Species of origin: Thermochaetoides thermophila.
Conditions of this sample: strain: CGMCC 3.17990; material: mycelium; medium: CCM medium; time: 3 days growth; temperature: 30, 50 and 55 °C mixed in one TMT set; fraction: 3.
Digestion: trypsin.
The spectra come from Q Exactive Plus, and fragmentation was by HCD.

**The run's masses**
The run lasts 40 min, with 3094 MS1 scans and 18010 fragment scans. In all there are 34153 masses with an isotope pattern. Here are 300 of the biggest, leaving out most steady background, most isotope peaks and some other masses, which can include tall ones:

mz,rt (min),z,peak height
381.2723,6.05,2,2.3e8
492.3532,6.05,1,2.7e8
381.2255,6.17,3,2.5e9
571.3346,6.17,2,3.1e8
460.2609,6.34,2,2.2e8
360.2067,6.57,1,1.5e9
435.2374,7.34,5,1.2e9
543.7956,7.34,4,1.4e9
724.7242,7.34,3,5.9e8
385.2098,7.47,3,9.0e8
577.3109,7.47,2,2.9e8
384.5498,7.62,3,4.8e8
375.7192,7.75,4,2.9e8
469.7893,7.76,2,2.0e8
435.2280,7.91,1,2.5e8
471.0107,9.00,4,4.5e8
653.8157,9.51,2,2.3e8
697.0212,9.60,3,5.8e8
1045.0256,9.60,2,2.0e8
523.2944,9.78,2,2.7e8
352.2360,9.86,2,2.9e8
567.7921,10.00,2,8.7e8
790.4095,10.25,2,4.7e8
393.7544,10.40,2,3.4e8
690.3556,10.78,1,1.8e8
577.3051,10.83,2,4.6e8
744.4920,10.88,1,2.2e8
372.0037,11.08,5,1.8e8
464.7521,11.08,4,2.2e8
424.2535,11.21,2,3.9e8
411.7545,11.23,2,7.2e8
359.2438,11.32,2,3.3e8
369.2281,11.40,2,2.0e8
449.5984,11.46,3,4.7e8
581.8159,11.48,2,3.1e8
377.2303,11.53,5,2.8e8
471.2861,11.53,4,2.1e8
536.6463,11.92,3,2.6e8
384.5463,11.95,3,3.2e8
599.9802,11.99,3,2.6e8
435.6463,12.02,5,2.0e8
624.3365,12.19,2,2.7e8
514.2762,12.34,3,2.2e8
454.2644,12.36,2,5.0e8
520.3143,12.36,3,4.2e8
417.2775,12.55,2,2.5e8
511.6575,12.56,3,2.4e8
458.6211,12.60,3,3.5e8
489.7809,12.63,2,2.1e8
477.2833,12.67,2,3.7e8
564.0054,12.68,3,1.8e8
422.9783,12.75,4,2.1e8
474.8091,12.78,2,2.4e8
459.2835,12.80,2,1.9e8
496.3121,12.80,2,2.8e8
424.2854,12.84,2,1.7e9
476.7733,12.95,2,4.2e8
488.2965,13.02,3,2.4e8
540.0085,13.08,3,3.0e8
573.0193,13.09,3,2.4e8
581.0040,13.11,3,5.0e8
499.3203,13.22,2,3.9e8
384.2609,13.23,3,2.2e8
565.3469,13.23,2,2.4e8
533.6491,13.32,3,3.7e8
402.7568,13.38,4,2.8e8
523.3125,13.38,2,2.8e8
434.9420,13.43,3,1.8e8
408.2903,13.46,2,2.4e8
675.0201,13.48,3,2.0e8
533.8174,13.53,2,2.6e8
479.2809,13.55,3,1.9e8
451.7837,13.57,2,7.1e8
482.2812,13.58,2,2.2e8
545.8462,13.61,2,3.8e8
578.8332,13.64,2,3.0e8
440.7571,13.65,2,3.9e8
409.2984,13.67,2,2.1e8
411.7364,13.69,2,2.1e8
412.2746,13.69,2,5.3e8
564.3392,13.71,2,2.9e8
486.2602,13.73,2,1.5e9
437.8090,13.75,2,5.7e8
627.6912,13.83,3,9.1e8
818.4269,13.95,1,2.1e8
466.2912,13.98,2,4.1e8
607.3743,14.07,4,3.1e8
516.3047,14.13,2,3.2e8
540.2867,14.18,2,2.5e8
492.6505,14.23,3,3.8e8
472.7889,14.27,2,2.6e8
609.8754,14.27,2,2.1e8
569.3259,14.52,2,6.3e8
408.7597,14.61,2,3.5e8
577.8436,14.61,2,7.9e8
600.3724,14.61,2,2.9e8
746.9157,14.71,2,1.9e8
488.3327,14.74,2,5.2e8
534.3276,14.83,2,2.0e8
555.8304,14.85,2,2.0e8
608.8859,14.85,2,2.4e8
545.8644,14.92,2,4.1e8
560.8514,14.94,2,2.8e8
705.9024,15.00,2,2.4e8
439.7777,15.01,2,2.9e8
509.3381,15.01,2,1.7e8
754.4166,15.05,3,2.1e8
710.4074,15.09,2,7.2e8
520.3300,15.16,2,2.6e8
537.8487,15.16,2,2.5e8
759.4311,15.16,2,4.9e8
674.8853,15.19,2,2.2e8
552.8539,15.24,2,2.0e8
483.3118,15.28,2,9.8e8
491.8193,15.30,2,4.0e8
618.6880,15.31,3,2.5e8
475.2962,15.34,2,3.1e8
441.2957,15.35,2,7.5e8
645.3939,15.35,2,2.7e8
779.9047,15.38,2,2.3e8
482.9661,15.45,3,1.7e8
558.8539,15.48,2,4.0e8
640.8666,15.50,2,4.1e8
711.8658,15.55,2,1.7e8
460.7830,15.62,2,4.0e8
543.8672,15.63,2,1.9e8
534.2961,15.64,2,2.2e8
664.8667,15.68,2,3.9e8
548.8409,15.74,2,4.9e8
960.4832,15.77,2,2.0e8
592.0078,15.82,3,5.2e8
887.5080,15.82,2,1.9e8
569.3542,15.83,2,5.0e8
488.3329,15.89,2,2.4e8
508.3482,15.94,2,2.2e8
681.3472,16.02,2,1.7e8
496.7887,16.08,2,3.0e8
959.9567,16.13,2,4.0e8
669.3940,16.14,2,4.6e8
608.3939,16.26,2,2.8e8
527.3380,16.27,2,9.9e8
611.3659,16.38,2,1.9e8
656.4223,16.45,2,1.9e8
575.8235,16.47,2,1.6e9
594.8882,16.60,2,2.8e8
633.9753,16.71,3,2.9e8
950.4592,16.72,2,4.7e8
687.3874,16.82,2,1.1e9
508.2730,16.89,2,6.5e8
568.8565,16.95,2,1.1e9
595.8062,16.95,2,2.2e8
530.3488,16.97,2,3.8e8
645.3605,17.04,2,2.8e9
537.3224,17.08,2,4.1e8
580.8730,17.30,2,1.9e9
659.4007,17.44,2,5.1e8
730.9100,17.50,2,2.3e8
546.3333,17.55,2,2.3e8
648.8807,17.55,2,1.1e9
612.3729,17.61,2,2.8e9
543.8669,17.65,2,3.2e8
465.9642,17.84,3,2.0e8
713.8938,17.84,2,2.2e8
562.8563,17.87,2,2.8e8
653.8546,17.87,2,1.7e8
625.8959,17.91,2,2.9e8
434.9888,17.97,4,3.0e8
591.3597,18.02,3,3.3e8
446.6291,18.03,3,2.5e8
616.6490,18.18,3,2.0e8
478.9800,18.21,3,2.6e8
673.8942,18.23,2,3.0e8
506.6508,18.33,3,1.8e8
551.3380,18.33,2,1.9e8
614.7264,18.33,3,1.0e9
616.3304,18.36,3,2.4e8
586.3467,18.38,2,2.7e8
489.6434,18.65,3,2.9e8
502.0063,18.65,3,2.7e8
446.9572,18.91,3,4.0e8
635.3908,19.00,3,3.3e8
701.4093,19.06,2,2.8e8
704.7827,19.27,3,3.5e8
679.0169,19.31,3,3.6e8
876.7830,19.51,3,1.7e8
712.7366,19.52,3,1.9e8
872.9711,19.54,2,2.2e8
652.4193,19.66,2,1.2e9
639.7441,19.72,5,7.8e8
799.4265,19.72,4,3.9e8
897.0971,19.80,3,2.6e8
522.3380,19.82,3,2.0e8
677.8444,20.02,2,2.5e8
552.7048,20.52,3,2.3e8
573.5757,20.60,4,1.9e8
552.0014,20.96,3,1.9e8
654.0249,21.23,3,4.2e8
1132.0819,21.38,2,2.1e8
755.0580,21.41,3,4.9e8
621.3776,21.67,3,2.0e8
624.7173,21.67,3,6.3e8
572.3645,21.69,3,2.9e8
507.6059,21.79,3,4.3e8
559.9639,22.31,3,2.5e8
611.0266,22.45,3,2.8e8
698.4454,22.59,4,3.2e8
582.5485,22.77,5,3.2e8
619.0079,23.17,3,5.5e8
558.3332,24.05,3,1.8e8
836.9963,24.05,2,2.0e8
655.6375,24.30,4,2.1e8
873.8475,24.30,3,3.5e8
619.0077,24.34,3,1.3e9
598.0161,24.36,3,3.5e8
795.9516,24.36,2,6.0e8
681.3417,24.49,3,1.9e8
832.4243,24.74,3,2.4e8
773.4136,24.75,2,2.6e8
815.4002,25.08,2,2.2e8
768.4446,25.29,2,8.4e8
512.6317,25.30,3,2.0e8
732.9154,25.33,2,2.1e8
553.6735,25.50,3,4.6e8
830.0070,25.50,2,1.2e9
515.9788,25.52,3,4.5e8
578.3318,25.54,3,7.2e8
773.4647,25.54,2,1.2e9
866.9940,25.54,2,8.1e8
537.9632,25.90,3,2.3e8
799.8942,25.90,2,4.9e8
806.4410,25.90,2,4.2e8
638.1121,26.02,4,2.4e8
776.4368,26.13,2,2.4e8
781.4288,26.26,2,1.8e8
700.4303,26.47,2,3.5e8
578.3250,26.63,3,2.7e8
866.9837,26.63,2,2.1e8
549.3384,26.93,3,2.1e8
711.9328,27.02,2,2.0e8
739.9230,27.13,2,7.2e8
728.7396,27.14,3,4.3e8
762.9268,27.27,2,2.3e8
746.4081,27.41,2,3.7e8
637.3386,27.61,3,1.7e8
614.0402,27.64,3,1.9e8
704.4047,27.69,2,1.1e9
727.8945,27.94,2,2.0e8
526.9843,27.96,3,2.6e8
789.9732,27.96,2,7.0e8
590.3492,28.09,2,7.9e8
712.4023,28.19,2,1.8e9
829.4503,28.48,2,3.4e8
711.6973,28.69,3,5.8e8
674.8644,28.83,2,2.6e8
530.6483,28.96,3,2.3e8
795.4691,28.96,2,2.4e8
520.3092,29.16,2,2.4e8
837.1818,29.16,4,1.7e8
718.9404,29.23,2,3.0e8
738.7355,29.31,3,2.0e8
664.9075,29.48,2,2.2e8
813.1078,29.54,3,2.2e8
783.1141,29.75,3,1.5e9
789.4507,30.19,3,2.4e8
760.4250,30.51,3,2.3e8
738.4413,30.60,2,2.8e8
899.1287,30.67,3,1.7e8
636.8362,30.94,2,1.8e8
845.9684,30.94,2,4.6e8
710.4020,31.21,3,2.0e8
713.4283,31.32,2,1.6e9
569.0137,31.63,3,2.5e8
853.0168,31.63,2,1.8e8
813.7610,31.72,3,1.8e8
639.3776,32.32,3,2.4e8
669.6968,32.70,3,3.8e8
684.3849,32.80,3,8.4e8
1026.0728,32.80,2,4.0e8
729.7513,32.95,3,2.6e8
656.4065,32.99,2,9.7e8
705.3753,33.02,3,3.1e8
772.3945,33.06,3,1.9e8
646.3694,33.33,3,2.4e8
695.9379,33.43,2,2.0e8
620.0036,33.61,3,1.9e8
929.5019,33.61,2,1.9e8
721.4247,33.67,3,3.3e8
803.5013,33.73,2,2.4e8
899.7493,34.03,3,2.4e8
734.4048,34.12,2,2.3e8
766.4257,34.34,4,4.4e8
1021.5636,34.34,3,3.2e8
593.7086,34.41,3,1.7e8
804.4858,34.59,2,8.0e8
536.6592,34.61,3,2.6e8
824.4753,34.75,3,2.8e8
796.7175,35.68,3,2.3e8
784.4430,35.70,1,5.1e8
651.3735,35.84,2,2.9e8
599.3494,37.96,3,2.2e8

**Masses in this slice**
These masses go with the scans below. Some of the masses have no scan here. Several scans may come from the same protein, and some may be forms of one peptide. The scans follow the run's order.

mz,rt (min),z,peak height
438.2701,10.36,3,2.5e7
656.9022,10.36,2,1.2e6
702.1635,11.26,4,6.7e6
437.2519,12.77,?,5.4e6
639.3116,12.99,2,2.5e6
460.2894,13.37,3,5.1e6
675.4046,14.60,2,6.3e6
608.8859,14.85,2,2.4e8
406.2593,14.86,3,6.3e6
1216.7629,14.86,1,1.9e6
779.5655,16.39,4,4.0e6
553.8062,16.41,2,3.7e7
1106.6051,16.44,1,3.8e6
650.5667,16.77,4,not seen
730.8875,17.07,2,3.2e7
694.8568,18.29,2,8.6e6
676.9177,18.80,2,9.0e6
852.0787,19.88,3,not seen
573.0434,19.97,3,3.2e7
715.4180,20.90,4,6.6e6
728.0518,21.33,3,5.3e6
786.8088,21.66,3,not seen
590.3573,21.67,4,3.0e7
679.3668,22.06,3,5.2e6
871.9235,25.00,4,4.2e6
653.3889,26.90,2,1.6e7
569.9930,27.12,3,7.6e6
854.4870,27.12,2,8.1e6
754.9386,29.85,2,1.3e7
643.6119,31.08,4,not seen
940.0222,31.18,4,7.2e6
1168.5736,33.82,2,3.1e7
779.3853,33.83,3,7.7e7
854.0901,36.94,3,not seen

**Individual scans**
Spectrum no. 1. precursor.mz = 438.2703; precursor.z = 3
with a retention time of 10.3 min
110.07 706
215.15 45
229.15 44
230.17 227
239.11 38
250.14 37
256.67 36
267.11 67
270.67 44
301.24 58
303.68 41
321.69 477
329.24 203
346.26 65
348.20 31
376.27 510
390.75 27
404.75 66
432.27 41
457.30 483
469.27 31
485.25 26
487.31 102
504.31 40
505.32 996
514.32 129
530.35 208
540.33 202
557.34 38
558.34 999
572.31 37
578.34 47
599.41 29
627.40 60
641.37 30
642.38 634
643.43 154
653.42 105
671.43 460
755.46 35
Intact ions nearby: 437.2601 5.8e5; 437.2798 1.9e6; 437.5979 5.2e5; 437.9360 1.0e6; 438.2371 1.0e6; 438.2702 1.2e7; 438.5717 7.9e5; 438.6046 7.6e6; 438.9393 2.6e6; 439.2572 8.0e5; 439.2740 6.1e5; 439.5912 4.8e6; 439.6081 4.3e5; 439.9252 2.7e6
Best hit: [TMT6plex]-VQTIHEK[TMT6plex] [99%]
Annotated peaks: y1 +K[TMT6plex] 376.27; y2 +E 505.32; y3 +H 642.38; y3(2+) 321.69; y4 +I 755.46; b1 +[TMT6plex]-V 329.24; b2 +Q 457.30; b3 +T 558.34; b4 +I 671.43; b5(2+) +H 404.75; b6(2+) +E 469.27; y2-H2O 487.31; b3-H2O 540.33; b4-H2O 653.42; a1 301.24; a3 530.35; a4 643.43; prec-H2O(3+) 432.27; int(HE-CO) 239.11; int(HE) 267.11; imm(H) 110.07; cleaved tag 230.17

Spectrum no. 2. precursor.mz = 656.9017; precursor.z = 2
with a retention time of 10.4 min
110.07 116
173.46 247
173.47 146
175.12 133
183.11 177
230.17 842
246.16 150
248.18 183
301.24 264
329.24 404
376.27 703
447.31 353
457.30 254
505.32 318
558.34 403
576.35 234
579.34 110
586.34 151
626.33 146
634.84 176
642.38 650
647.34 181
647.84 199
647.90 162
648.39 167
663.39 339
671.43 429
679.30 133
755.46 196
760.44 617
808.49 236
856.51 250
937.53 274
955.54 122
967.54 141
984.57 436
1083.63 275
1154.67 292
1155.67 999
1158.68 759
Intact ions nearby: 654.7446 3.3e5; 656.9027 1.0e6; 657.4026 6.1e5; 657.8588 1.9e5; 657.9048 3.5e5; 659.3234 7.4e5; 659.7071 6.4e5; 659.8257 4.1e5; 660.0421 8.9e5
The same neutral mass as scan 1, in a different charge state and at about the same time. Shared peaks include that scan's b1, b2, b3, b4, y1, y2, y3 and y4.
Best hit: [TMT6plex]-VQTIHEK[TMT6plex] [99%]
Annotated peaks: y1 +K[TMT6plex] 376.27; y2 +E 505.32; y3 +H 642.38; y4 +I 755.46; y5 +T 856.51; y6 +Q 984.57; b1 +[TMT6plex]-V 329.24; b2 +Q 457.30; b3 +T 558.34; b4 +I 671.43; b5 +H 808.49; b6 +E 937.53; y6-NH3 967.54; a1 301.24; prec-H2O(2+) 647.90; prec-NH3(2+) 648.39; imm(H) 110.07; cleaved tag 230.17

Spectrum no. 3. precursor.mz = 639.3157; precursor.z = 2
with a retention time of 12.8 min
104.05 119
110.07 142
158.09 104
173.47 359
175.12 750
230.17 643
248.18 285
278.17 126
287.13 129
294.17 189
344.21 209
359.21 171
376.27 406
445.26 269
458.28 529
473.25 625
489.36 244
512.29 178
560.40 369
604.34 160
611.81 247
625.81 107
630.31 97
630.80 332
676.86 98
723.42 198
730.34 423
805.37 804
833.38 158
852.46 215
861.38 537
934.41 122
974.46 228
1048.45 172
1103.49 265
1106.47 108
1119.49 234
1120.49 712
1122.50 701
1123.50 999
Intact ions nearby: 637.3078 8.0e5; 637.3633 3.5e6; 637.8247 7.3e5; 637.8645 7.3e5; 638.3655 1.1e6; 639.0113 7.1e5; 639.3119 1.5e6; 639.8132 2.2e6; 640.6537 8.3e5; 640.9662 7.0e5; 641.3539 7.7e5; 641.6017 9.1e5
Best hit: [TMT6plex]-NEPC[Carbamidomethyl]MIER [90%]
Annotated peaks: y1 +R 175.12; y6 805.37; y7 +E 934.41; b1 +[TMT6plex]-N 344.21; b2 +E 473.25; b4 +PC[Carbamidomethyl] 730.34; b5 +M 861.38; b6 +I 974.46; b7 +E 1103.49; y1-NH3 158.09; y2-NH3 287.13; a2 445.26; a5 833.38; prec-H2O(2+) 630.31; prec-NH3(2+) 630.80; imm(M) 104.05; cleaved tag 230.17

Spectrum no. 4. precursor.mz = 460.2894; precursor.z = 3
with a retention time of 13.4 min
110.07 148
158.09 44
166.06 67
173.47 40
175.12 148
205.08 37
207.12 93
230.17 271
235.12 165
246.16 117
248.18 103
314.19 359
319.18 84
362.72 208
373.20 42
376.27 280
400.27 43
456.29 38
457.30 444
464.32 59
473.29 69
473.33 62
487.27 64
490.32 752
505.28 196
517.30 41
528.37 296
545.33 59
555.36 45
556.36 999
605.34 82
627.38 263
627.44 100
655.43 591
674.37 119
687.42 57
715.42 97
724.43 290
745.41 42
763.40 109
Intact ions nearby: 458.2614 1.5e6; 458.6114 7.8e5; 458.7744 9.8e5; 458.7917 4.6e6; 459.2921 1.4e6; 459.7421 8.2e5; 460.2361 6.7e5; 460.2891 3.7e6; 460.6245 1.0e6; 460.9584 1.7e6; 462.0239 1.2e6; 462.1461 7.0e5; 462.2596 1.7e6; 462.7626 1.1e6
Best hit: [TMT6plex]-GLGVVPHNK[TMT6plex] [99%]
Annotated peaks: y1 +K[TMT6plex] 376.27; y2 +N 490.32; y3 +H 627.38; y3(2+) 314.19; y4 +P 724.43; y4(2+) 362.72; b2 +[TMT6plex]-GL 400.27; b3 +G 457.30; b4 +V 556.36; b5 +V 655.43; y2-NH3 473.29; a4 528.37; a5 627.44; int(PH-CO) 207.12; int(PH) 235.12; imm(H) 110.07; cleaved tag 230.17

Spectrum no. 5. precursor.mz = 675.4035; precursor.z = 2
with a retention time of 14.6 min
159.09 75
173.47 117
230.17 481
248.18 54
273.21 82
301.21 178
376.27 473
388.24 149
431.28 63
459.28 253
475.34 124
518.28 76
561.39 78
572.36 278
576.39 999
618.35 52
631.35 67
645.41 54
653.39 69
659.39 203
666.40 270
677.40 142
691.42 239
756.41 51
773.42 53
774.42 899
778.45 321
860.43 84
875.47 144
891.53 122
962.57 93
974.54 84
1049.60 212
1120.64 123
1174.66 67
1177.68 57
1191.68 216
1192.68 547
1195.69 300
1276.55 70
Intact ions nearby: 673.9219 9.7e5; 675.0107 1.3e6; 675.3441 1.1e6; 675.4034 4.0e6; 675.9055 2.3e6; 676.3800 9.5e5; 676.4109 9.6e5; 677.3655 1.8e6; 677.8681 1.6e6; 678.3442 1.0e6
Best hit: [TMT6plex]-ASALSN[Deamidated]TVK[TMT6plex] [99%]
Annotated peaks: y1 +K[TMT6plex] 376.27; y2 +V 475.34; y3 +T 576.39; y4 +N[Deamidated] 691.42; y5 +S 778.45; y6 +L 891.53; y7 +A 962.57; y8 +S 1049.60; b1 +[TMT6plex]-A 301.21; b2 +S 388.24; b3 +A 459.28; b4 +L 572.36; b5 +S 659.39; b6 +N[Deamidated] 774.42; b7 +T 875.47; b8 +V 974.54; b6-H2O 756.41; a1 273.21; a3 431.28; prec-H2O(2+) 666.40; cleaved tag 230.17

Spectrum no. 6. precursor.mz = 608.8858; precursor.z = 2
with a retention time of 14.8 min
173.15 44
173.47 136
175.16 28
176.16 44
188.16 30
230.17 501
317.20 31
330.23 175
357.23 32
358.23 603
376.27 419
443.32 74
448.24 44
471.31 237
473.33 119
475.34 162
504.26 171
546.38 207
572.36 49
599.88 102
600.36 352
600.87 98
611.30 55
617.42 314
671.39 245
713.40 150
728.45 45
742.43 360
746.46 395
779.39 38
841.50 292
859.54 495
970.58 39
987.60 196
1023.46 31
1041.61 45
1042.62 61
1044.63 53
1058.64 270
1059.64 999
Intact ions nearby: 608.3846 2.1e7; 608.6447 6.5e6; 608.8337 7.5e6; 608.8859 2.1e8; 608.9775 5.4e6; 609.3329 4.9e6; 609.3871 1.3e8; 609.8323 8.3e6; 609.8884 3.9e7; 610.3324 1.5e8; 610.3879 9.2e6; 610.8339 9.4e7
Best hit: [TMT6plex]-QIEAAVK[TMT6plex] [99%]
Annotated peaks: y1 +K[TMT6plex] 376.27; y2 +V 475.34; y3 +A 546.38; y4 +A 617.42; y5 +E 746.46; y6 +I 859.54; b1 +[TMT6plex]-Q 358.23; b2 +I 471.31; b3 +E 600.36; b4 +A 671.39; b5 +A 742.43; b6 +V 841.50; y5-H2O 728.45; a1 330.23; a2 443.32; a3 572.36; prec-H2O(2+) 599.88; cleaved tag 230.17

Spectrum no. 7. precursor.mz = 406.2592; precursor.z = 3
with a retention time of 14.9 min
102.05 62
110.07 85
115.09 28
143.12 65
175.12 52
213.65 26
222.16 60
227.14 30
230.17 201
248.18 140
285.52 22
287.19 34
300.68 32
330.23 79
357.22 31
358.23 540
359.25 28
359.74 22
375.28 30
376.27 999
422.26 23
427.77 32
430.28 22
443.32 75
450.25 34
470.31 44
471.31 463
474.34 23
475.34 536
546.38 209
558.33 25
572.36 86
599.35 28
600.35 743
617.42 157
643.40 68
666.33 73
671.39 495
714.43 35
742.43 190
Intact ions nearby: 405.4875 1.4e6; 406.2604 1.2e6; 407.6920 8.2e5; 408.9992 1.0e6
Same neutral mass as scan 6, in a different charge state and at about the same time. Recurring here: that scan's b2, b3, b4, b5, y1, y2, y3 and y4.
Best hit: [TMT6plex]-QIEAAVK[TMT6plex] [99%]
Annotated peaks: y1 +K[TMT6plex] 376.27; y2 +V 475.34; y3 +A 546.38; y4 +A 617.42; y6(2+) +IE 430.28; b1 +[TMT6plex]-Q 358.23; b2 +I 471.31; b3 +E 600.35; b4 +A 671.39; b5 +A 742.43; y1-NH3 359.25; a1 330.23; a2 443.32; a3 572.36; a4 643.40; a5 714.43; imm(E) 102.05; cleaved tag 230.17

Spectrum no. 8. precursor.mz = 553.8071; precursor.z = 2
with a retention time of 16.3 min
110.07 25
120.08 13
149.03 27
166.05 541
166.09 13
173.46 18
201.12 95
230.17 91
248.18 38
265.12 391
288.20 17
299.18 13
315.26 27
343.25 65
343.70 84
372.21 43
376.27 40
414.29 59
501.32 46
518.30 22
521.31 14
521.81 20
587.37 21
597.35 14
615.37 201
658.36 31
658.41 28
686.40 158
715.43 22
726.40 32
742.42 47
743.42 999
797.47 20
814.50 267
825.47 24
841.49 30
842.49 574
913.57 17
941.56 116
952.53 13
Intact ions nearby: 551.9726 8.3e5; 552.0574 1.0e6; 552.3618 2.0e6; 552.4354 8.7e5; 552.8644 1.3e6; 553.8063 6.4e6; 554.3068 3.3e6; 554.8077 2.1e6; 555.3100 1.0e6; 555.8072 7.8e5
Best hit: [TMT6plex]-IASNAGVVM[Oxidation] [99%]
Annotated peaks: y1 +M[Oxidation] 166.05; y2 +V 265.12; b1 +[TMT6plex]-I 343.25; b2 +A 414.29; b3 +S 501.32; b4 +N 615.37; b5 +A 686.40; b6 +G 743.42; b7 +V 842.49; b8 +V 941.56; y2-CH4SO 201.12; b4-H2O 597.35; b6-NH3 726.40; b7-NH3 825.47; a1 315.26; a4 587.37; a5 658.41; a6 715.43; a7 814.50; a8 913.57; prec-CH4SO(2+) 521.81; cleaved tag 230.17

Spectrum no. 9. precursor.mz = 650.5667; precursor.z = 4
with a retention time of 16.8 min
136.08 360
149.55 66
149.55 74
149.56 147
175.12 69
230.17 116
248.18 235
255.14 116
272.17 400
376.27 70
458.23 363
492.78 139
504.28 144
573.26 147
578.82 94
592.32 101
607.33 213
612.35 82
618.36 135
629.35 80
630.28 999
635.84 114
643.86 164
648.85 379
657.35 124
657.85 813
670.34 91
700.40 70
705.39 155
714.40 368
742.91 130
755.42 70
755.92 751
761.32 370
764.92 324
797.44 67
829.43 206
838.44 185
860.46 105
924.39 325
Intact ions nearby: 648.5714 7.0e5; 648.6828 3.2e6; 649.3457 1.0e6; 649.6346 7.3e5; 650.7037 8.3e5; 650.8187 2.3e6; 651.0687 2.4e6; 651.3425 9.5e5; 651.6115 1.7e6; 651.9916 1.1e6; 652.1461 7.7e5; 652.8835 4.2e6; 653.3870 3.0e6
Best hit: unknown

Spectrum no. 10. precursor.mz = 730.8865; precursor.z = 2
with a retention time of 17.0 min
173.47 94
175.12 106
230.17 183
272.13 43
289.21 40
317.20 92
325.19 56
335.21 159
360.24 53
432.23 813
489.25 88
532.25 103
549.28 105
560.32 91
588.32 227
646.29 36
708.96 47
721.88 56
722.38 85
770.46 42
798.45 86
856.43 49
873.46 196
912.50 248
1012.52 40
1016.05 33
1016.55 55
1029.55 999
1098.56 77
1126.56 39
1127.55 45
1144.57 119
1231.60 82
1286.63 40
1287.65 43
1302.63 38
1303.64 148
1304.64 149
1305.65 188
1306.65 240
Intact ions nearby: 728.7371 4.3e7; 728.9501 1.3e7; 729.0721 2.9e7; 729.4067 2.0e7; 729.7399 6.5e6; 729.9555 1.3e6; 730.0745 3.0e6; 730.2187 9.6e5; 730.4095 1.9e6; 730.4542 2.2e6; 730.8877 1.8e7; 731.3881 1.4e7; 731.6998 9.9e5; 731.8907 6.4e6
Best hit: [TMT6plex]-SN[Deamidated]GVPLNPYNR [99%]
Annotated peaks: y1 +R 175.12; y4 +PYN 549.28; y7 +PLN 873.46; y9 +GV 1029.55; y10 +N[Deamidated] 1144.57; b1 +[TMT6plex]-S 317.20; b2 +N[Deamidated] 432.23; b3 +G 489.25; b4 +V 588.32; b6 +PL 798.45; b7 +N 912.50; y2-NH3 272.13; y4-NH3 532.25; y5-NH3 646.29; y7-NH3 856.43; y9-NH3 1012.52; y10-NH3 1127.55; a1 289.21; a4 560.32; a6 770.46; prec-H2O(2+) 721.88; prec-NH3(2+) 722.38; int(PLN) 325.19; cleaved tag 230.17

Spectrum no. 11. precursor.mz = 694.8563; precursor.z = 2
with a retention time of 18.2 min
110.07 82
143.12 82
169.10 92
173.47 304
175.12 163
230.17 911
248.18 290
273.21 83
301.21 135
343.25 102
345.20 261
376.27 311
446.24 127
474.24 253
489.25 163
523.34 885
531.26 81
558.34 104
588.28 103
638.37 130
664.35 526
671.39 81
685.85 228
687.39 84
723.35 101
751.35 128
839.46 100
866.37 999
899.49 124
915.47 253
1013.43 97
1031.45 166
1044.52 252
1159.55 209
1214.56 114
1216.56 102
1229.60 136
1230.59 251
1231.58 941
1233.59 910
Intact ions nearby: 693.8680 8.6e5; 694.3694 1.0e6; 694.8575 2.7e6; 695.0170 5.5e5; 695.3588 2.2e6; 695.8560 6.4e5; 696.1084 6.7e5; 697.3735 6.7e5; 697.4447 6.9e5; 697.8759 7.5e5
Best hit: [TMT6plex]-DEGGYDFK[TMT6plex] [99%]
Annotated peaks: y1 +K[TMT6plex] 376.27; y2 +F 523.34; y3 +D 638.37; y6 +GGY 915.47; y7 +E 1044.52; b1 +[TMT6plex]-D 345.20; b2 +E 474.24; b3 +G 531.26; b4 +G 588.28; b5 +Y 751.35; b6 +D 866.37; b7 +F 1013.43; a2 446.24; a5 723.35; prec-H2O(2+) 685.85; cleaved tag 230.17

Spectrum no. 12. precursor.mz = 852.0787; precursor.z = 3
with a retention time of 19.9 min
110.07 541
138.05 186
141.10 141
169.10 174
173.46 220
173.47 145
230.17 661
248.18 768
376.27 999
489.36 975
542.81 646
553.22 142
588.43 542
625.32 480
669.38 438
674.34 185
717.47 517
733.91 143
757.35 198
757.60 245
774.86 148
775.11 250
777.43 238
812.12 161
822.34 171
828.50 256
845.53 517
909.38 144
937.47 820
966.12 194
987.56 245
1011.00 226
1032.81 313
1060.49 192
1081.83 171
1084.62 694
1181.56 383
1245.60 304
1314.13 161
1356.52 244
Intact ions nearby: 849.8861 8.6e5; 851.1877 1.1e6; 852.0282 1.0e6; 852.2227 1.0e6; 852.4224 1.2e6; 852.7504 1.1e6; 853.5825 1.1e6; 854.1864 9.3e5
Best hit: [TMT6plex]-ESTC[Carbamidomethyl]DSC[Carbamidomethyl]GTELPPLAENSK[TMT6plex] selected as M+1 [90%]
Annotated peaks: y1 +K[TMT6plex] 376.27; y5 777.43; y7 +PL 987.56; y8 +P 1084.62; y8(2+) 542.81; b5 822.34; b6 +S 909.38; b10 1356.52; y12-H2O(2+) 733.91; cleaved tag 230.17

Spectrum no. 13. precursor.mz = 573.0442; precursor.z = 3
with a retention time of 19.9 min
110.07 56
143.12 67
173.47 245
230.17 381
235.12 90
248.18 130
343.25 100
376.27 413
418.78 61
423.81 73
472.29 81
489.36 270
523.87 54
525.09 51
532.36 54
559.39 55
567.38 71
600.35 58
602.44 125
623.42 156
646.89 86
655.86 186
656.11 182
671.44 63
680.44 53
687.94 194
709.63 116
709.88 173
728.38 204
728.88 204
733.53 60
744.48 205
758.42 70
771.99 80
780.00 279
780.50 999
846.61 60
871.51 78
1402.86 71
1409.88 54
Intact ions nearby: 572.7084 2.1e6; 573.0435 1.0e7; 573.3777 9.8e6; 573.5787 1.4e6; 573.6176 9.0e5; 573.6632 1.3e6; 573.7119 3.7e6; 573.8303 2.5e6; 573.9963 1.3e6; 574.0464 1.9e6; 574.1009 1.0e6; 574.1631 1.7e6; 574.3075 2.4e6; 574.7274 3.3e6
Best hit: [TMT6plex]-LEQASILK[TMT6plex]K[TMT6plex] [99%]
Annotated peaks: y1 +K[TMT6plex] 376.27; y2 +K[TMT6plex] 733.53; y3 +L 846.61; y3(2+) 423.81; y5(2+) +SI 523.87; y6(2+) +A 559.39; y7(2+) +Q 623.42; y8(2+) +E 687.94; b1 +[TMT6plex]-L 343.25; b2 +E 472.29; b3 +Q 600.35; b5 +AS 758.42; b6 +I 871.51; cleaved tag 230.17

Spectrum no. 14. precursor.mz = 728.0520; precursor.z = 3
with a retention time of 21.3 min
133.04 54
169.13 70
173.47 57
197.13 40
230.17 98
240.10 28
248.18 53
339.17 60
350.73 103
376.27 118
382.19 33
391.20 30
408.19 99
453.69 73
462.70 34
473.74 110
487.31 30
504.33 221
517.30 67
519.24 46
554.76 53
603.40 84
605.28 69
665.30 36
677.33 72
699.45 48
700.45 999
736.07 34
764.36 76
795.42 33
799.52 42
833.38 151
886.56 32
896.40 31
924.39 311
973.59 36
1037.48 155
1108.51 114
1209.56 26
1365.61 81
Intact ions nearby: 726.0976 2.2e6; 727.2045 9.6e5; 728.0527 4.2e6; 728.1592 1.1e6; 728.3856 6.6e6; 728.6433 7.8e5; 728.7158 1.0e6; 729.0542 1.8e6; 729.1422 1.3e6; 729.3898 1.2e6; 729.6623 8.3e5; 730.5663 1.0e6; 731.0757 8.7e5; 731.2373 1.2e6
Best hit: [TMT6plex]-GVMC[Carbamidomethyl]SC[Carbamidomethyl]LATSSVPVQK[TMT6plex] [99%]
Annotated peaks: y1 +K[TMT6plex] 376.27; y2 +Q 504.33; y3 +V 603.40; y4 +P 700.45; y4(2+) 350.73; y5 +V 799.52; y6 +S 886.56; y7 +S 973.59; b3 +[TMT6plex]-GVM 517.30; b4 +C[Carbamidomethyl] 677.33; b5 +S 764.36; b6 +C[Carbamidomethyl] 924.39; b7 +L 1037.48; b8 +A 1108.51; b9 +T 1209.56; b11-H2O 1365.61; a6 896.40; int(VP-CO) 169.13; int(VP) 197.13; imm(C(cam)) 133.04; cleaved tag 230.17

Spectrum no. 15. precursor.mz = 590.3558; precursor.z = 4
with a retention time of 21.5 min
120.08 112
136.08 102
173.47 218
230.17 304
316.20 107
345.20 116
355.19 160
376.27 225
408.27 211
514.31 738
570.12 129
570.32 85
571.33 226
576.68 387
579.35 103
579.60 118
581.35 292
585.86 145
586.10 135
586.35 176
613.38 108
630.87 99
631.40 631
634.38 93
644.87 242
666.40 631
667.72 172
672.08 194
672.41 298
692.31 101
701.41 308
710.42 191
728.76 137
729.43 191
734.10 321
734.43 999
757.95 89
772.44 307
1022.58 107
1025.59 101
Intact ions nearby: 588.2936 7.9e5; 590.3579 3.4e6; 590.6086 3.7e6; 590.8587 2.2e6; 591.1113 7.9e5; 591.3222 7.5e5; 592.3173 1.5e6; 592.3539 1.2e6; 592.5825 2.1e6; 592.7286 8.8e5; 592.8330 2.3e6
Best hit: [TMT6plex]-DIK[TMT6plex]PDNFLIGRPGTK[TMT6plex] [99%]
Annotated peaks: y1 +K[TMT6plex] 376.27; y4 +PGT 631.40; y4(2+) 316.20; y10(2+) 666.40; y12(2+) +PD 772.44; y13(3+) +K[TMT6plex] 634.38; y14(3+) +I 672.08; b1 +[TMT6plex]-D 345.20; b3(2+) +IK[TMT6plex] 408.27; b5(2+) +PD 514.31; b6(2+) +N 571.33; b7(2+) +F 644.87; b8(2+) +L 701.41; b9(2+) +I 757.95; b11(3+) +GR 576.68; y4-H2O 613.38; prec-H2O(4+) 585.86; prec-NH3(4+) 586.10; imm(F) 120.08; cleaved tag 230.17; prec-NH3(4+)+i 586.35; y14(3+)+i 672.41

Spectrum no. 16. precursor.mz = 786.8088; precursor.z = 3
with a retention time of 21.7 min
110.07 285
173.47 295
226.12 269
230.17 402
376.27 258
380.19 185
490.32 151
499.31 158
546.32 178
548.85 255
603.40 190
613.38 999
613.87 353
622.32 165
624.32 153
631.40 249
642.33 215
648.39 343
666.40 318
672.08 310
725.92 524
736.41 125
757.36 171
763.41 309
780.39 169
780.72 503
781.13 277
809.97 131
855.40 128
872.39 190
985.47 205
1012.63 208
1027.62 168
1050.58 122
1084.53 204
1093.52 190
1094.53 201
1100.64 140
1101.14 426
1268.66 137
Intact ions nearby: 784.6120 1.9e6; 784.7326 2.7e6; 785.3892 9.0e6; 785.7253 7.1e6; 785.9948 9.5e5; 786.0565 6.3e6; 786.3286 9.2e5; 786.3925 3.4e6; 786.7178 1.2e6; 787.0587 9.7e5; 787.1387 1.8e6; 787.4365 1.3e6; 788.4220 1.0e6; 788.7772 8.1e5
The same neutral mass as scan 15, at another charge and at about the same time. Recurring here: scan 15's y1, y4, y10(2+) and y14(3+).
Best hit: [TMT6plex]-DIK[TMT6plex]PDNFLIGRPGTK[TMT6plex] [60%]
Annotated peaks: y1 +K[TMT6plex] 376.27; y4 +PGT 631.40; y10(2+) 666.40; y14(3+) 672.08; b5 1027.62; y4-H2O 613.38; prec-NH3(3+) 781.13; cleaved tag 230.17
Likely co-fragmented peptide: [TMT6plex]-NFMIQGGDFTNHDGTGGK[TMT6plex] (3+), giving y3 490.32; b3 622.32; y5 648.39; y6 763.41

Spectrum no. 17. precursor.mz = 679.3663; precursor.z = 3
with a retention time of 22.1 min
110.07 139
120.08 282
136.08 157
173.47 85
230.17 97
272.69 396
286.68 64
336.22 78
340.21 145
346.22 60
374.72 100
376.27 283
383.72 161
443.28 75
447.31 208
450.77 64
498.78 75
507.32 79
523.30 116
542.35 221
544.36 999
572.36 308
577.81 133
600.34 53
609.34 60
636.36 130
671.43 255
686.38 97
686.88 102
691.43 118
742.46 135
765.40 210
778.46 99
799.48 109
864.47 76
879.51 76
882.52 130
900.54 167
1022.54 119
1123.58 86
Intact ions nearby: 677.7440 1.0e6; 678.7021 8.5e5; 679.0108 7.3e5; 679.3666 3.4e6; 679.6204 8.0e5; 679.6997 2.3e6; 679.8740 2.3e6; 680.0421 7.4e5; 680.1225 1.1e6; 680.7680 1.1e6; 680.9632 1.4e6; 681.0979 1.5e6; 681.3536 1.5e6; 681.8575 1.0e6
Best hit: [TMT6plex]-GGVVHSFTGTVEEMK[TMT6plex] [99%]
Annotated peaks: y1 +K[TMT6plex] 376.27; y2 +M 507.32; y3 +E 636.36; y4 +E 765.40; y5 +V 864.47; y7 +GT 1022.54; y8 +T 1123.58; b3 +[TMT6plex]-GGV 443.28; b4 +V 542.35; b5(2+) +H 340.21; b6(2+) +S 383.72; b6-H2O(2+) 374.72; b8-H2O(2+) 498.78; b10-H2O(2+) 577.81; imm(H) 110.07; imm(F) 120.08; cleaved tag 230.17

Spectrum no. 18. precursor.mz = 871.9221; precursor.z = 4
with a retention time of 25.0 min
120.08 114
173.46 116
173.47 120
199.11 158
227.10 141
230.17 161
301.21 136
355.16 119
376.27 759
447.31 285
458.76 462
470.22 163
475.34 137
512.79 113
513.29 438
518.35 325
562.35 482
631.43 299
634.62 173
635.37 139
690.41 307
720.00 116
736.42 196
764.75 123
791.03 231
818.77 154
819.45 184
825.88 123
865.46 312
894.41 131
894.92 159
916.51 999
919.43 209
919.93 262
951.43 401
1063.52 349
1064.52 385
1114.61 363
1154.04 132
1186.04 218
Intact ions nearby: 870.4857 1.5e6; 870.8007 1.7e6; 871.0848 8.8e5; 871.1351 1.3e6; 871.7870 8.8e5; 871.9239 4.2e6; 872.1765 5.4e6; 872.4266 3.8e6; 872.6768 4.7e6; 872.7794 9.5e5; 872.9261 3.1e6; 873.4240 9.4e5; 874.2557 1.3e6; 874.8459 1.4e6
Best hit: [TMT6plex]-APN[Deamidated]GSM[Oxidation]FLFHAC[Carbamidomethyl]AHNPTGVDPTPEQWK[TMT6plex] [95%]
Annotated peaks: y1 +K[TMT6plex] 376.27; y2 +W 562.35; y3 +Q 690.41; y4 +E 819.45; y5 +P 916.51; y5(2+) 458.76; y7 +PT 1114.61; b1 +[TMT6plex]-A 301.21; b3 +PN[Deamidated] 513.29; b7 951.43; b8 +L 1064.52; b13(2+) 825.88; b14(2+) +H 894.41; b15(3+) +N 634.62; b20(2+) 1186.04; b20(3+) 791.03; int(PT) 199.11; int(PE) 227.10; int(PEQ) 355.16; int(PTGVD) 470.22; imm(F) 120.08; cleaved tag 230.17; b14(2+)+i 894.92

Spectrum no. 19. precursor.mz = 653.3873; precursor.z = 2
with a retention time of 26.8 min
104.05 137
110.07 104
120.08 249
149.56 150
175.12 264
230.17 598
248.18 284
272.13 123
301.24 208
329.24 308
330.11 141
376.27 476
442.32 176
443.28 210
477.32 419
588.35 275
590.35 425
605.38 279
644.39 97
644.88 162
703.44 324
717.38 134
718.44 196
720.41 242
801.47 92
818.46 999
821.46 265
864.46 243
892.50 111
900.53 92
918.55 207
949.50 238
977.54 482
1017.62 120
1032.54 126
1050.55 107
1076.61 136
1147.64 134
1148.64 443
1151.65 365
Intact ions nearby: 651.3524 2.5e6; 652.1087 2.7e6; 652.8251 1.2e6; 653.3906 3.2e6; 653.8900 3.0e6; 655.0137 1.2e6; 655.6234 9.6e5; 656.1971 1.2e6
Best hit: [TMT6plex]-VLFETVVNR [99%]
Annotated peaks: y1 +R 175.12; y5 588.35; y6 +E 717.38; y7 +F 864.46; y8 +L 977.54; b1 +[TMT6plex]-V 329.24; b2 +L 442.32; b4 +FE 718.44; b6 +TV 918.55; b7 +V 1017.62; y2-NH3 272.13; b5-H2O 801.47; b6-H2O 900.53; a1 301.24; prec-H2O(2+) 644.39; prec-NH3(2+) 644.88; imm(F) 120.08; cleaved tag 230.17

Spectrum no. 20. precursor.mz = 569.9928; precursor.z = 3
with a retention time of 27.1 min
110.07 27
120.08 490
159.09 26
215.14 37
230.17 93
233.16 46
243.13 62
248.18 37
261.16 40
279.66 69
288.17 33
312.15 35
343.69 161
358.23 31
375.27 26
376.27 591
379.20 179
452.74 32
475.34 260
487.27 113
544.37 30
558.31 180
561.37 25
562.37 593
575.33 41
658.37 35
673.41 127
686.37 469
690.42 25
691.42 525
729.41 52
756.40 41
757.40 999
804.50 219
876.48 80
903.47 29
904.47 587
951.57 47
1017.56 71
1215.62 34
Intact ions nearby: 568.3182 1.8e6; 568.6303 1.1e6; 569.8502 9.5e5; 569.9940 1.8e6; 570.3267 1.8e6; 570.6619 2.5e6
Best hit: [TMT6plex]-QEAQAFLESVK[TMT6plex] [99%]
Annotated peaks: y1 +K[TMT6plex] 376.27; y2 +V 475.34; y3 +S 562.37; y4 +E 691.42; y5 +L 804.50; y6 +F 951.57; b1 +[TMT6plex]-Q 358.23; b2 +E 487.27; b3 +A 558.31; b4 +Q 686.37; b5 +A 757.40; b6 +F 904.47; b7 +L 1017.56; y3-H2O 544.37; y4-H2O 673.41; b9-H2O 1215.62; a4 658.37; a5 729.41; a6 876.48; int(LE-CO) 215.14; int(FL-CO) 233.16; int(LE) 243.13; int(FL) 261.16; imm(F) 120.08; cleaved tag 230.17

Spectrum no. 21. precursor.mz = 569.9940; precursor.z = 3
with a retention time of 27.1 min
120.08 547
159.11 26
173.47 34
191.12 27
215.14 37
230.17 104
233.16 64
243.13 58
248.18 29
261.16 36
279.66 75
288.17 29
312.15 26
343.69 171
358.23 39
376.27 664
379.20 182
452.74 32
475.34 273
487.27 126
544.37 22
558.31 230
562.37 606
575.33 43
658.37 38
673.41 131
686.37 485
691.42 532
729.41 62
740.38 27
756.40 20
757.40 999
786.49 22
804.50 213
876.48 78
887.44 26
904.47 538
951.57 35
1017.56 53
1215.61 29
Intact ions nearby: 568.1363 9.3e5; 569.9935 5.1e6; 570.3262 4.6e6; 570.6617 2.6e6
The same precursor as scan 20 and at about the same time. Recurring here: scan 20's b6, b7, y1, y2, y3, y4, y5 and y6.
Best hit: [TMT6plex]-QEAQAFLESVK[TMT6plex] [99%]
Annotated peaks: y1 +K[TMT6plex] 376.27; y2 +V 475.34; y3 +S 562.37; y4 +E 691.42; y5 +L 804.50; y6 +F 951.57; b1 +[TMT6plex]-Q 358.23; b2 +E 487.27; b3 +A 558.31; b4 +Q 686.37; b5 +A 757.40; b6 +F 904.47; b7 +L 1017.56; y3-H2O 544.37; y4-H2O 673.41; y5-H2O 786.49; b5-NH3 740.38; b6-NH3 887.44; b9-H2O 1215.61; a4 658.37; a5 729.41; a6 876.48; int(LE-CO) 215.14; int(FL-CO) 233.16; int(LE) 243.13; int(FL) 261.16; imm(F) 120.08; cleaved tag 230.17

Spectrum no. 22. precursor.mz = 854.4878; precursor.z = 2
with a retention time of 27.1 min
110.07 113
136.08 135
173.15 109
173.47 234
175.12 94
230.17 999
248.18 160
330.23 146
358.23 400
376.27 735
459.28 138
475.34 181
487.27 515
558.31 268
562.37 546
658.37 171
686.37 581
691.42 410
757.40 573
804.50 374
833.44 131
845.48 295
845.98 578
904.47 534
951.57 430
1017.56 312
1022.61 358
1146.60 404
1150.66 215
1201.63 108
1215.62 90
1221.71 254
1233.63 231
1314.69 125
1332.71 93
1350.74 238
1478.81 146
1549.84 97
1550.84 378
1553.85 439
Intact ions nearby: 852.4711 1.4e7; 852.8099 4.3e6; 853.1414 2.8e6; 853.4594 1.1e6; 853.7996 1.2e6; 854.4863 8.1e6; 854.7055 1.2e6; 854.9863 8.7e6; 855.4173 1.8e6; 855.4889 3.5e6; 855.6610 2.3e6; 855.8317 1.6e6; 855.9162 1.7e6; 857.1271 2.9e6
The same neutral mass as scan 21, at another charge and at about the same time. Recurring here: scan 21's b6, b7, y1, y2, y3, y4, y5 and y6.
Best hit: [TMT6plex]-QEAQAFLESVK[TMT6plex] [99%]
Annotated peaks: y1 +K[TMT6plex] 376.27; y2 +V 475.34; y3 +S 562.37; y4 +E 691.42; y5 +L 804.50; y6 +F 951.57; y7 +A 1022.61; y8 +Q 1150.66; y9 +A 1221.71; y10 +E 1350.74; b1 +[TMT6plex]-Q 358.23; b2 +E 487.27; b3 +A 558.31; b4 +Q 686.37; b5 +A 757.40; b6 +F 904.47; b7 +L 1017.56; b8 +E 1146.60; b9 +S 1233.63; b10 +V 1332.71; b9-H2O 1215.62; b10-H2O 1314.69; a1 330.23; a2 459.28; a4 658.37; prec-H2O(2+) 845.48; prec-NH3(2+) 845.98; cleaved tag 230.17

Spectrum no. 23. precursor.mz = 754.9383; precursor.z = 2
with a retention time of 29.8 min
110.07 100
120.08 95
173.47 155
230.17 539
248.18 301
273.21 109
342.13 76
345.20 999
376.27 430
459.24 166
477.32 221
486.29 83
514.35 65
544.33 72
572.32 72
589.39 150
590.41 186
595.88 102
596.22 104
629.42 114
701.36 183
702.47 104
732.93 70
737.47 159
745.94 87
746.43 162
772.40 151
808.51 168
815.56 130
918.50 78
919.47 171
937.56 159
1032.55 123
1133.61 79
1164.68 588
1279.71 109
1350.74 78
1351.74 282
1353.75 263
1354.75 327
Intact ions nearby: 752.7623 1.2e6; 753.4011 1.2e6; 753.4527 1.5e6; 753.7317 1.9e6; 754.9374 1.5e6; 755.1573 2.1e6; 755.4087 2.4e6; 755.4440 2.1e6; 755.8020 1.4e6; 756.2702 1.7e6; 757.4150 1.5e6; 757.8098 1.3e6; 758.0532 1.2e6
Best hit: none found

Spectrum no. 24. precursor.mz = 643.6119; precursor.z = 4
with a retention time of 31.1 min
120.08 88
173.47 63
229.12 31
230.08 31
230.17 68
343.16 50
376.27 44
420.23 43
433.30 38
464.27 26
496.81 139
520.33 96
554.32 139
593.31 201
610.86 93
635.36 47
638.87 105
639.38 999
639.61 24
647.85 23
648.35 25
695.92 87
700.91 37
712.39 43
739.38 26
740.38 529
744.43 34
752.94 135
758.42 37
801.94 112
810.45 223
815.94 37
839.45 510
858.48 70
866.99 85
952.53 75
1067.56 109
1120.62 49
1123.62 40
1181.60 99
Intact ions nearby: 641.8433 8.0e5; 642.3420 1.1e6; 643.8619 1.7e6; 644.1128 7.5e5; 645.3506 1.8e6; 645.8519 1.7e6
Best hit: [TMT6plex]-AYEFVIDNIGLDK[TMT6plex]DSGK[TMT6plex] [99%]
Annotated peaks: y1 +K[TMT6plex] 376.27; y2 +G 433.30; y3 +S 520.33; y4 +D 635.36; y5(2+) +K[TMT6plex] 496.81; y6(2+) +D 554.32; y7(2+) +L 610.86; y8(2+) +G 639.38; y9(2+) +I 695.92; y10(2+) +N 752.94; y11(2+) +D 810.45; y12(2+) +I 866.99; b2 +[TMT6plex]-AY 464.27; b3 +E 593.31; b4 +F 740.38; b5 +V 839.45; b6 +I 952.53; b7 +D 1067.56; b8 +N 1181.60; y10-NH3(2+) 744.43; y11-NH3(2+) 801.94; y12-NH3(2+) 858.48; a4 712.39; int(ID) 229.12; int(DN) 230.08; int(IDN) 343.16; imm(F) 120.08; cleaved tag 230.17

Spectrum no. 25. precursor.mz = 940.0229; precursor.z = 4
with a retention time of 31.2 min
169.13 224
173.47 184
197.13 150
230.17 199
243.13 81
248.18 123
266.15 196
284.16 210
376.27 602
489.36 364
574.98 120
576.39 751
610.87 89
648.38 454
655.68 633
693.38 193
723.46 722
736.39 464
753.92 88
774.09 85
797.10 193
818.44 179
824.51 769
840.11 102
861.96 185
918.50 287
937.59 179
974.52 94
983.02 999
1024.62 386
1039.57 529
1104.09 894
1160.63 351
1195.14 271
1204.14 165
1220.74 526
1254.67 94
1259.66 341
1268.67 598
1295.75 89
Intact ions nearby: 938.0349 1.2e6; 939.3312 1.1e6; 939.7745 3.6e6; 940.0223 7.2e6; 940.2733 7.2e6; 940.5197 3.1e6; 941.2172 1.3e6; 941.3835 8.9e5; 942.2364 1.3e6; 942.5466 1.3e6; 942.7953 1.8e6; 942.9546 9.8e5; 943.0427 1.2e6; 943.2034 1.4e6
Best hit: [TMT6plex]-QHTNVEK[TMT6plex]PNESIEIELSEPVSLTFSLK[TMT6plex] selected as M+1 [98%]
Annotated peaks: y1 +K[TMT6plex] 376.27; y2 +L 489.36; y3 +S 576.39; y4 +F 723.46; y5 +T 824.51; y6 +L 937.59; y7 +S 1024.62; y9 +PV 1220.74; y9(2+) 610.87; b7 1295.75; b7(2+) 648.38; b9(2+) +PN 753.92; b10(2+) +E 818.44; b11(2+) +S 861.96; b11(3+) 574.98; b12(2+) +I 918.50; b13(2+) +E 983.02; b13(3+) 655.68; b14(2+) +I 1039.57; b14(3+) 693.38; b15(2+) +E 1104.09; b15(3+) 736.39; b16(2+) +L 1160.63; b16(3+) 774.09; b17(2+) +S 1204.14; b18(2+) +E 1268.67; b13-NH3(2+) 974.52; b17-H2O(2+) 1195.14; b18-H2O(2+) 1259.66; int(PV-CO) 169.13; int(PV) 197.13; int(IE) 243.13; int(PVS-H2O) 266.15; int(PVS) 284.16; cleaved tag 230.17

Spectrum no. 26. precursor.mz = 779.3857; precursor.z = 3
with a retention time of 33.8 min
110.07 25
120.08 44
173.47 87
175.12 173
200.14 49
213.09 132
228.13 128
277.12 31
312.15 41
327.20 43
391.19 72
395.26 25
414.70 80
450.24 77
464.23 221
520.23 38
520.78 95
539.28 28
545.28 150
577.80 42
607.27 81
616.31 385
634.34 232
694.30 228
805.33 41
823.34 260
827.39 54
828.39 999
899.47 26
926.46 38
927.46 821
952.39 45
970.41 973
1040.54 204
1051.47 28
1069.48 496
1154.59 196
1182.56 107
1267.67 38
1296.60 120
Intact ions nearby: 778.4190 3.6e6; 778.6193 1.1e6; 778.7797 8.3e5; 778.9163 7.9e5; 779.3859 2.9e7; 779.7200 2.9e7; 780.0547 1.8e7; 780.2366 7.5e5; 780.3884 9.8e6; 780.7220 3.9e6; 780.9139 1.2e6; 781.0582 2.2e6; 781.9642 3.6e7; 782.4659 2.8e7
Best hit: [TMT6plex]-AEDAPDVLNLVFESSETDR [99%]
Annotated peaks: y1 +R 175.12; y3 +TD 391.19; y4 +E 520.23; y5 +S 607.27; y6 +S 694.30; y7 +E 823.34; y8 +F 970.41; y9 +V 1069.48; y10 +L 1182.56; y11 +N 1296.60; b3 +[TMT6plex]-AED 545.28; b4 +A 616.31; b6 +PD 828.39; b7 +V 927.46; b8 +L 1040.54; b9 +N 1154.59; b10 +L 1267.67; y7-H2O 805.33; y8-H2O 952.39; y9-H2O 1051.47; a7 899.47; int(LN-CO) 200.14; int(PD) 213.09; int(LN) 228.13; int(FE) 277.12; int(PDV) 312.15; int(VLN) 327.20; int(PDVLN) 539.28; imm(F) 120.08

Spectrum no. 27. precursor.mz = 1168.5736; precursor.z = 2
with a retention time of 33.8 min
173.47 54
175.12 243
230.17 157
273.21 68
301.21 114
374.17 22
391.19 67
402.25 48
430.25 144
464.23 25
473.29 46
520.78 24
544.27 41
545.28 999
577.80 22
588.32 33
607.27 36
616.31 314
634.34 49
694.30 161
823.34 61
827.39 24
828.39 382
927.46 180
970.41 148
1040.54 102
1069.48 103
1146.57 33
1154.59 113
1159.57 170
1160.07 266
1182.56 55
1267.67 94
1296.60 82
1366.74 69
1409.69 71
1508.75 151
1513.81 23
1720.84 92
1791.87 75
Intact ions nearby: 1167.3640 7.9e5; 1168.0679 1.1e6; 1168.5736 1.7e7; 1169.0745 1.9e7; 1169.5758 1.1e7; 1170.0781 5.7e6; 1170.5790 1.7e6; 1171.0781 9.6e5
The same neutral mass as scan 26, in a different charge state and at about the same time. The peaks in common include that scan's y3, y5, y6, y7, y8, y9, y10 and y11.
Best hit: [TMT6plex]-AEDAPDVLNLVFESSETDR [99%]
Annotated peaks: y1 +R 175.12; y3 +TD 391.19; y5 +SE 607.27; y6 +S 694.30; y7 +E 823.34; y8 +F 970.41; y9 +V 1069.48; y10 +L 1182.56; y11 +N 1296.60; y12 +L 1409.69; y13 +V 1508.75; y15 +PD 1720.84; y16 +A 1791.87; b1 +[TMT6plex]-A 301.21; b2 +E 430.25; b3 +D 545.28; b4 +A 616.31; b6 +PD 828.39; b7 +V 927.46; b8 +L 1040.54; b9 +N 1154.59; b10 +L 1267.67; b11 +V 1366.74; b12 +F 1513.81; y3-NH3 374.17; a1 273.21; a2 402.25; a4 588.32; prec-H2O(2+) 1159.57; prec-NH3(2+) 1160.07; cleaved tag 230.17

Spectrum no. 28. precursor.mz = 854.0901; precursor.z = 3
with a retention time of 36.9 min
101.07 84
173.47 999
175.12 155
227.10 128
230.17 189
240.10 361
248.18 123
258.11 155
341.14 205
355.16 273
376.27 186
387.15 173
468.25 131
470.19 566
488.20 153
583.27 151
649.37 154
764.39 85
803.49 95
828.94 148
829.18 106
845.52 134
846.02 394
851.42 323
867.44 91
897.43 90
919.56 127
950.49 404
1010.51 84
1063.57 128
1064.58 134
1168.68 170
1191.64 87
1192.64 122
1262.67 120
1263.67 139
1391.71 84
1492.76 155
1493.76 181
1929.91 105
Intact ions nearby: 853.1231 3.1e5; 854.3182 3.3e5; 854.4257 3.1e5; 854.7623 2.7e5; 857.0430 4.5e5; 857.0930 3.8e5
Best hit: [Acetyl]-SQETIPEQLTEAQIVSDVFLDR [90%]
Annotated peaks: y1 +R 175.12; y5 649.37; y6 +D 764.39; y7 +S 851.42; y8 +V 950.49; y9 +I 1063.57; y10 +Q 1191.64; y11 +A 1262.67; y12 +E 1391.71; y13 +T 1492.76; b2 +[Acetyl]-SQ 258.11; b3 +E 387.15; b4 +T 488.20; b2-H2O 240.10; b4-H2O 470.19; b5-H2O 583.27; int(PE) 227.10; int(PEQ) 355.16; int(IPEQ) 468.25; imm(Q) 101.07; y9+i 1064.58; y10+i 1192.64; y11+i 1263.67; y13+i 1493.76

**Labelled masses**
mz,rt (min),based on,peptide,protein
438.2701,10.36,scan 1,[TMT6plex]-VQTIHEK[TMT6plex],non-specific serine/threonine protein kinase (G0S9A6)
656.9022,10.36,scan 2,[TMT6plex]-VQTIHEK[TMT6plex],non-specific serine/threonine protein kinase (G0S9A6)
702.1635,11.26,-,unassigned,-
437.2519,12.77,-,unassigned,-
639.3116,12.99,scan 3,[TMT6plex]-NEPC[Carbamidomethyl]MIER,Endodeoxyribonuclease-like protein (G0RYK9)
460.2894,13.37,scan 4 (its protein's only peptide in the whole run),[TMT6plex]-GLGVVPHNK[TMT6plex],SET domain-containing protein (G0S5Y6) (rests on one peptide)
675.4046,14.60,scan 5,[TMT6plex]-ASALSN[Deamidated]TVK[TMT6plex],CTHT_0061010
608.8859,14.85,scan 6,[TMT6plex]-QIEAAVK[TMT6plex],Aspartate aminotransferase (G0RYU4)
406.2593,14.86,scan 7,[TMT6plex]-QIEAAVK[TMT6plex],Aspartate aminotransferase (G0RYU4)
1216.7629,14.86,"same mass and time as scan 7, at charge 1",[TMT6plex]-QIEAAVK[TMT6plex],Aspartate aminotransferase (G0RYU4)
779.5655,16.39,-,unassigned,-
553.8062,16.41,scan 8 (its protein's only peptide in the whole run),[TMT6plex]-IASNAGVVM[Oxidation],60S ribosomal protein l23-like protein (G0SI44) (rests on one peptide)
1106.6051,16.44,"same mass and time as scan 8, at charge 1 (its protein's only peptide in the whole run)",[TMT6plex]-IASNAGVVM[Oxidation],60S ribosomal protein l23-like protein (G0SI44) (rests on one peptide)
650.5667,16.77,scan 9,unassigned,-
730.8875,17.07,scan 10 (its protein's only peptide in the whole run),[TMT6plex]-SN[Deamidated]GVPLNPYNR,NADH-ubiquinone oxidoreductase-like protein (G0SEF0) (rests on one peptide)
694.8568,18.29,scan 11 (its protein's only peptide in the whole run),[TMT6plex]-DEGGYDFK[TMT6plex],Coatomer subunit gamma (G0S125) (rests on one peptide)
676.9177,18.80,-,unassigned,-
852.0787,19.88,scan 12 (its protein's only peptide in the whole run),[TMT6plex]-ESTC[Carbamidomethyl]DSC[Carbamidomethyl]GTELPPLAENSK[TMT6plex] selected as M+1,SET domain-containing protein (G0S5Y6) (rests on one peptide)
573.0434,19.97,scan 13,[TMT6plex]-LEQASILK[TMT6plex]K[TMT6plex],CTHT_0061010
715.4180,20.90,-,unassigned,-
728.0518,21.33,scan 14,[TMT6plex]-GVMC[Carbamidomethyl]SC[Carbamidomethyl]LATSSVPVQK[TMT6plex],Importin N-terminal domain-containing protein (G0SB02)
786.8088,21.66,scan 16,[TMT6plex]-DIK[TMT6plex]PDNFLIGRPGTK[TMT6plex] (uncertain),"non-specific serine/threonine protein kinase (G0S9A6), if the peptide is right"
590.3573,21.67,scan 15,[TMT6plex]-DIK[TMT6plex]PDNFLIGRPGTK[TMT6plex],non-specific serine/threonine protein kinase (G0S9A6)
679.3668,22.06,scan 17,[TMT6plex]-GGVVHSFTGTVEEMK[TMT6plex],Endodeoxyribonuclease-like protein (G0RYK9)
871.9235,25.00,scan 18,[TMT6plex]-APN[Deamidated]GSM[Oxidation]FLFHAC[Carbamidomethyl]AHNPTGVDPTPEQWK[TMT6plex],Aspartate aminotransferase (G0RYU4)
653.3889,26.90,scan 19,[TMT6plex]-VLFETVVNR,mRNA 3'-end-processing protein RNA14 (G0S2D8)
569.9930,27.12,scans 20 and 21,[TMT6plex]-QEAQAFLESVK[TMT6plex],Importin N-terminal domain-containing protein (G0SB02)
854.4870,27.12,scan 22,[TMT6plex]-QEAQAFLESVK[TMT6plex],Importin N-terminal domain-containing protein (G0SB02)
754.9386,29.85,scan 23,unassigned,-
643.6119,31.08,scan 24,[TMT6plex]-AYEFVIDNIGLDK[TMT6plex]DSGK[TMT6plex],mRNA 3'-end-processing protein RNA14 (G0S2D8)
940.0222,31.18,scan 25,[TMT6plex]-QHTNVEK[TMT6plex]PNESIEIELSEPVSLTFSLK[TMT6plex] selected as M+1,CTHT_0061010
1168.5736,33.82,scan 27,[TMT6plex]-AEDAPDVLNLVFESSETDR,CTHT_0061010
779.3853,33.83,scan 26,[TMT6plex]-AEDAPDVLNLVFESSETDR,CTHT_0061010
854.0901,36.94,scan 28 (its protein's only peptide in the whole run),[Acetyl]-SQETIPEQLTEAQIVSDVFLDR,Trafficking protein particle complex II-specific subunit 65 IgD3 domain-containing protein (G0SEW8) (rests on one peptide)

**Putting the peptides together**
- Scans 1, 2 and 15: 2 peptides of non-specific serine/threonine protein kinase (CTHT_0045140, G0S9A6, Chaetomium thermophilum). These scans cover residues 106-112 and 118-132 of its 444 residues. Scan 16 may belong here too.
- Scans 3 and 17: 2 peptides of Endodeoxyribonuclease-like protein (CTHT_0007060, G0RYK9, Chaetomium thermophilum). These scans cover residues 243-257 and 373-380 of its 412 residues.
- Scans 4 and 12: 2 peptides of SET domain-containing protein (CTHT_0025380, G0S5Y6, Chaetomium thermophilum). These scans cover residues 143-151 and 281-299 of its 559 residues.
- Scans 5, 13, 25, 26 and 27: 4 peptides of Proliferating cell nuclear antigen (CTHT_0061010, G0SF70, Chaetomium thermophilum). These scans cover residues 6-14, 92-110, 184-210 and 218-226 of its 259 residues.
- Scans 6, 7 and 18: 2 peptides of Aspartate aminotransferase (CTHT_0000600, G0RYU4, Chaetomium thermophilum). These scans cover residues 192-225 of its 421 residues.
- Scans 14, 20, 21 and 22: 2 peptides of Importin N-terminal domain-containing protein (CTHT_0048410, G0SB02, Chaetomium thermophilum). These scans cover residues 45-55 and 275-290 of its 1283 residues.
- Scans 19 and 24: 2 peptides of mRNA 3'-end-processing protein RNA14 (CTHT_0016880, G0S2D8, Chaetomium thermophilum). These scans cover residues 272-288 and 707-715 of its 1112 residues.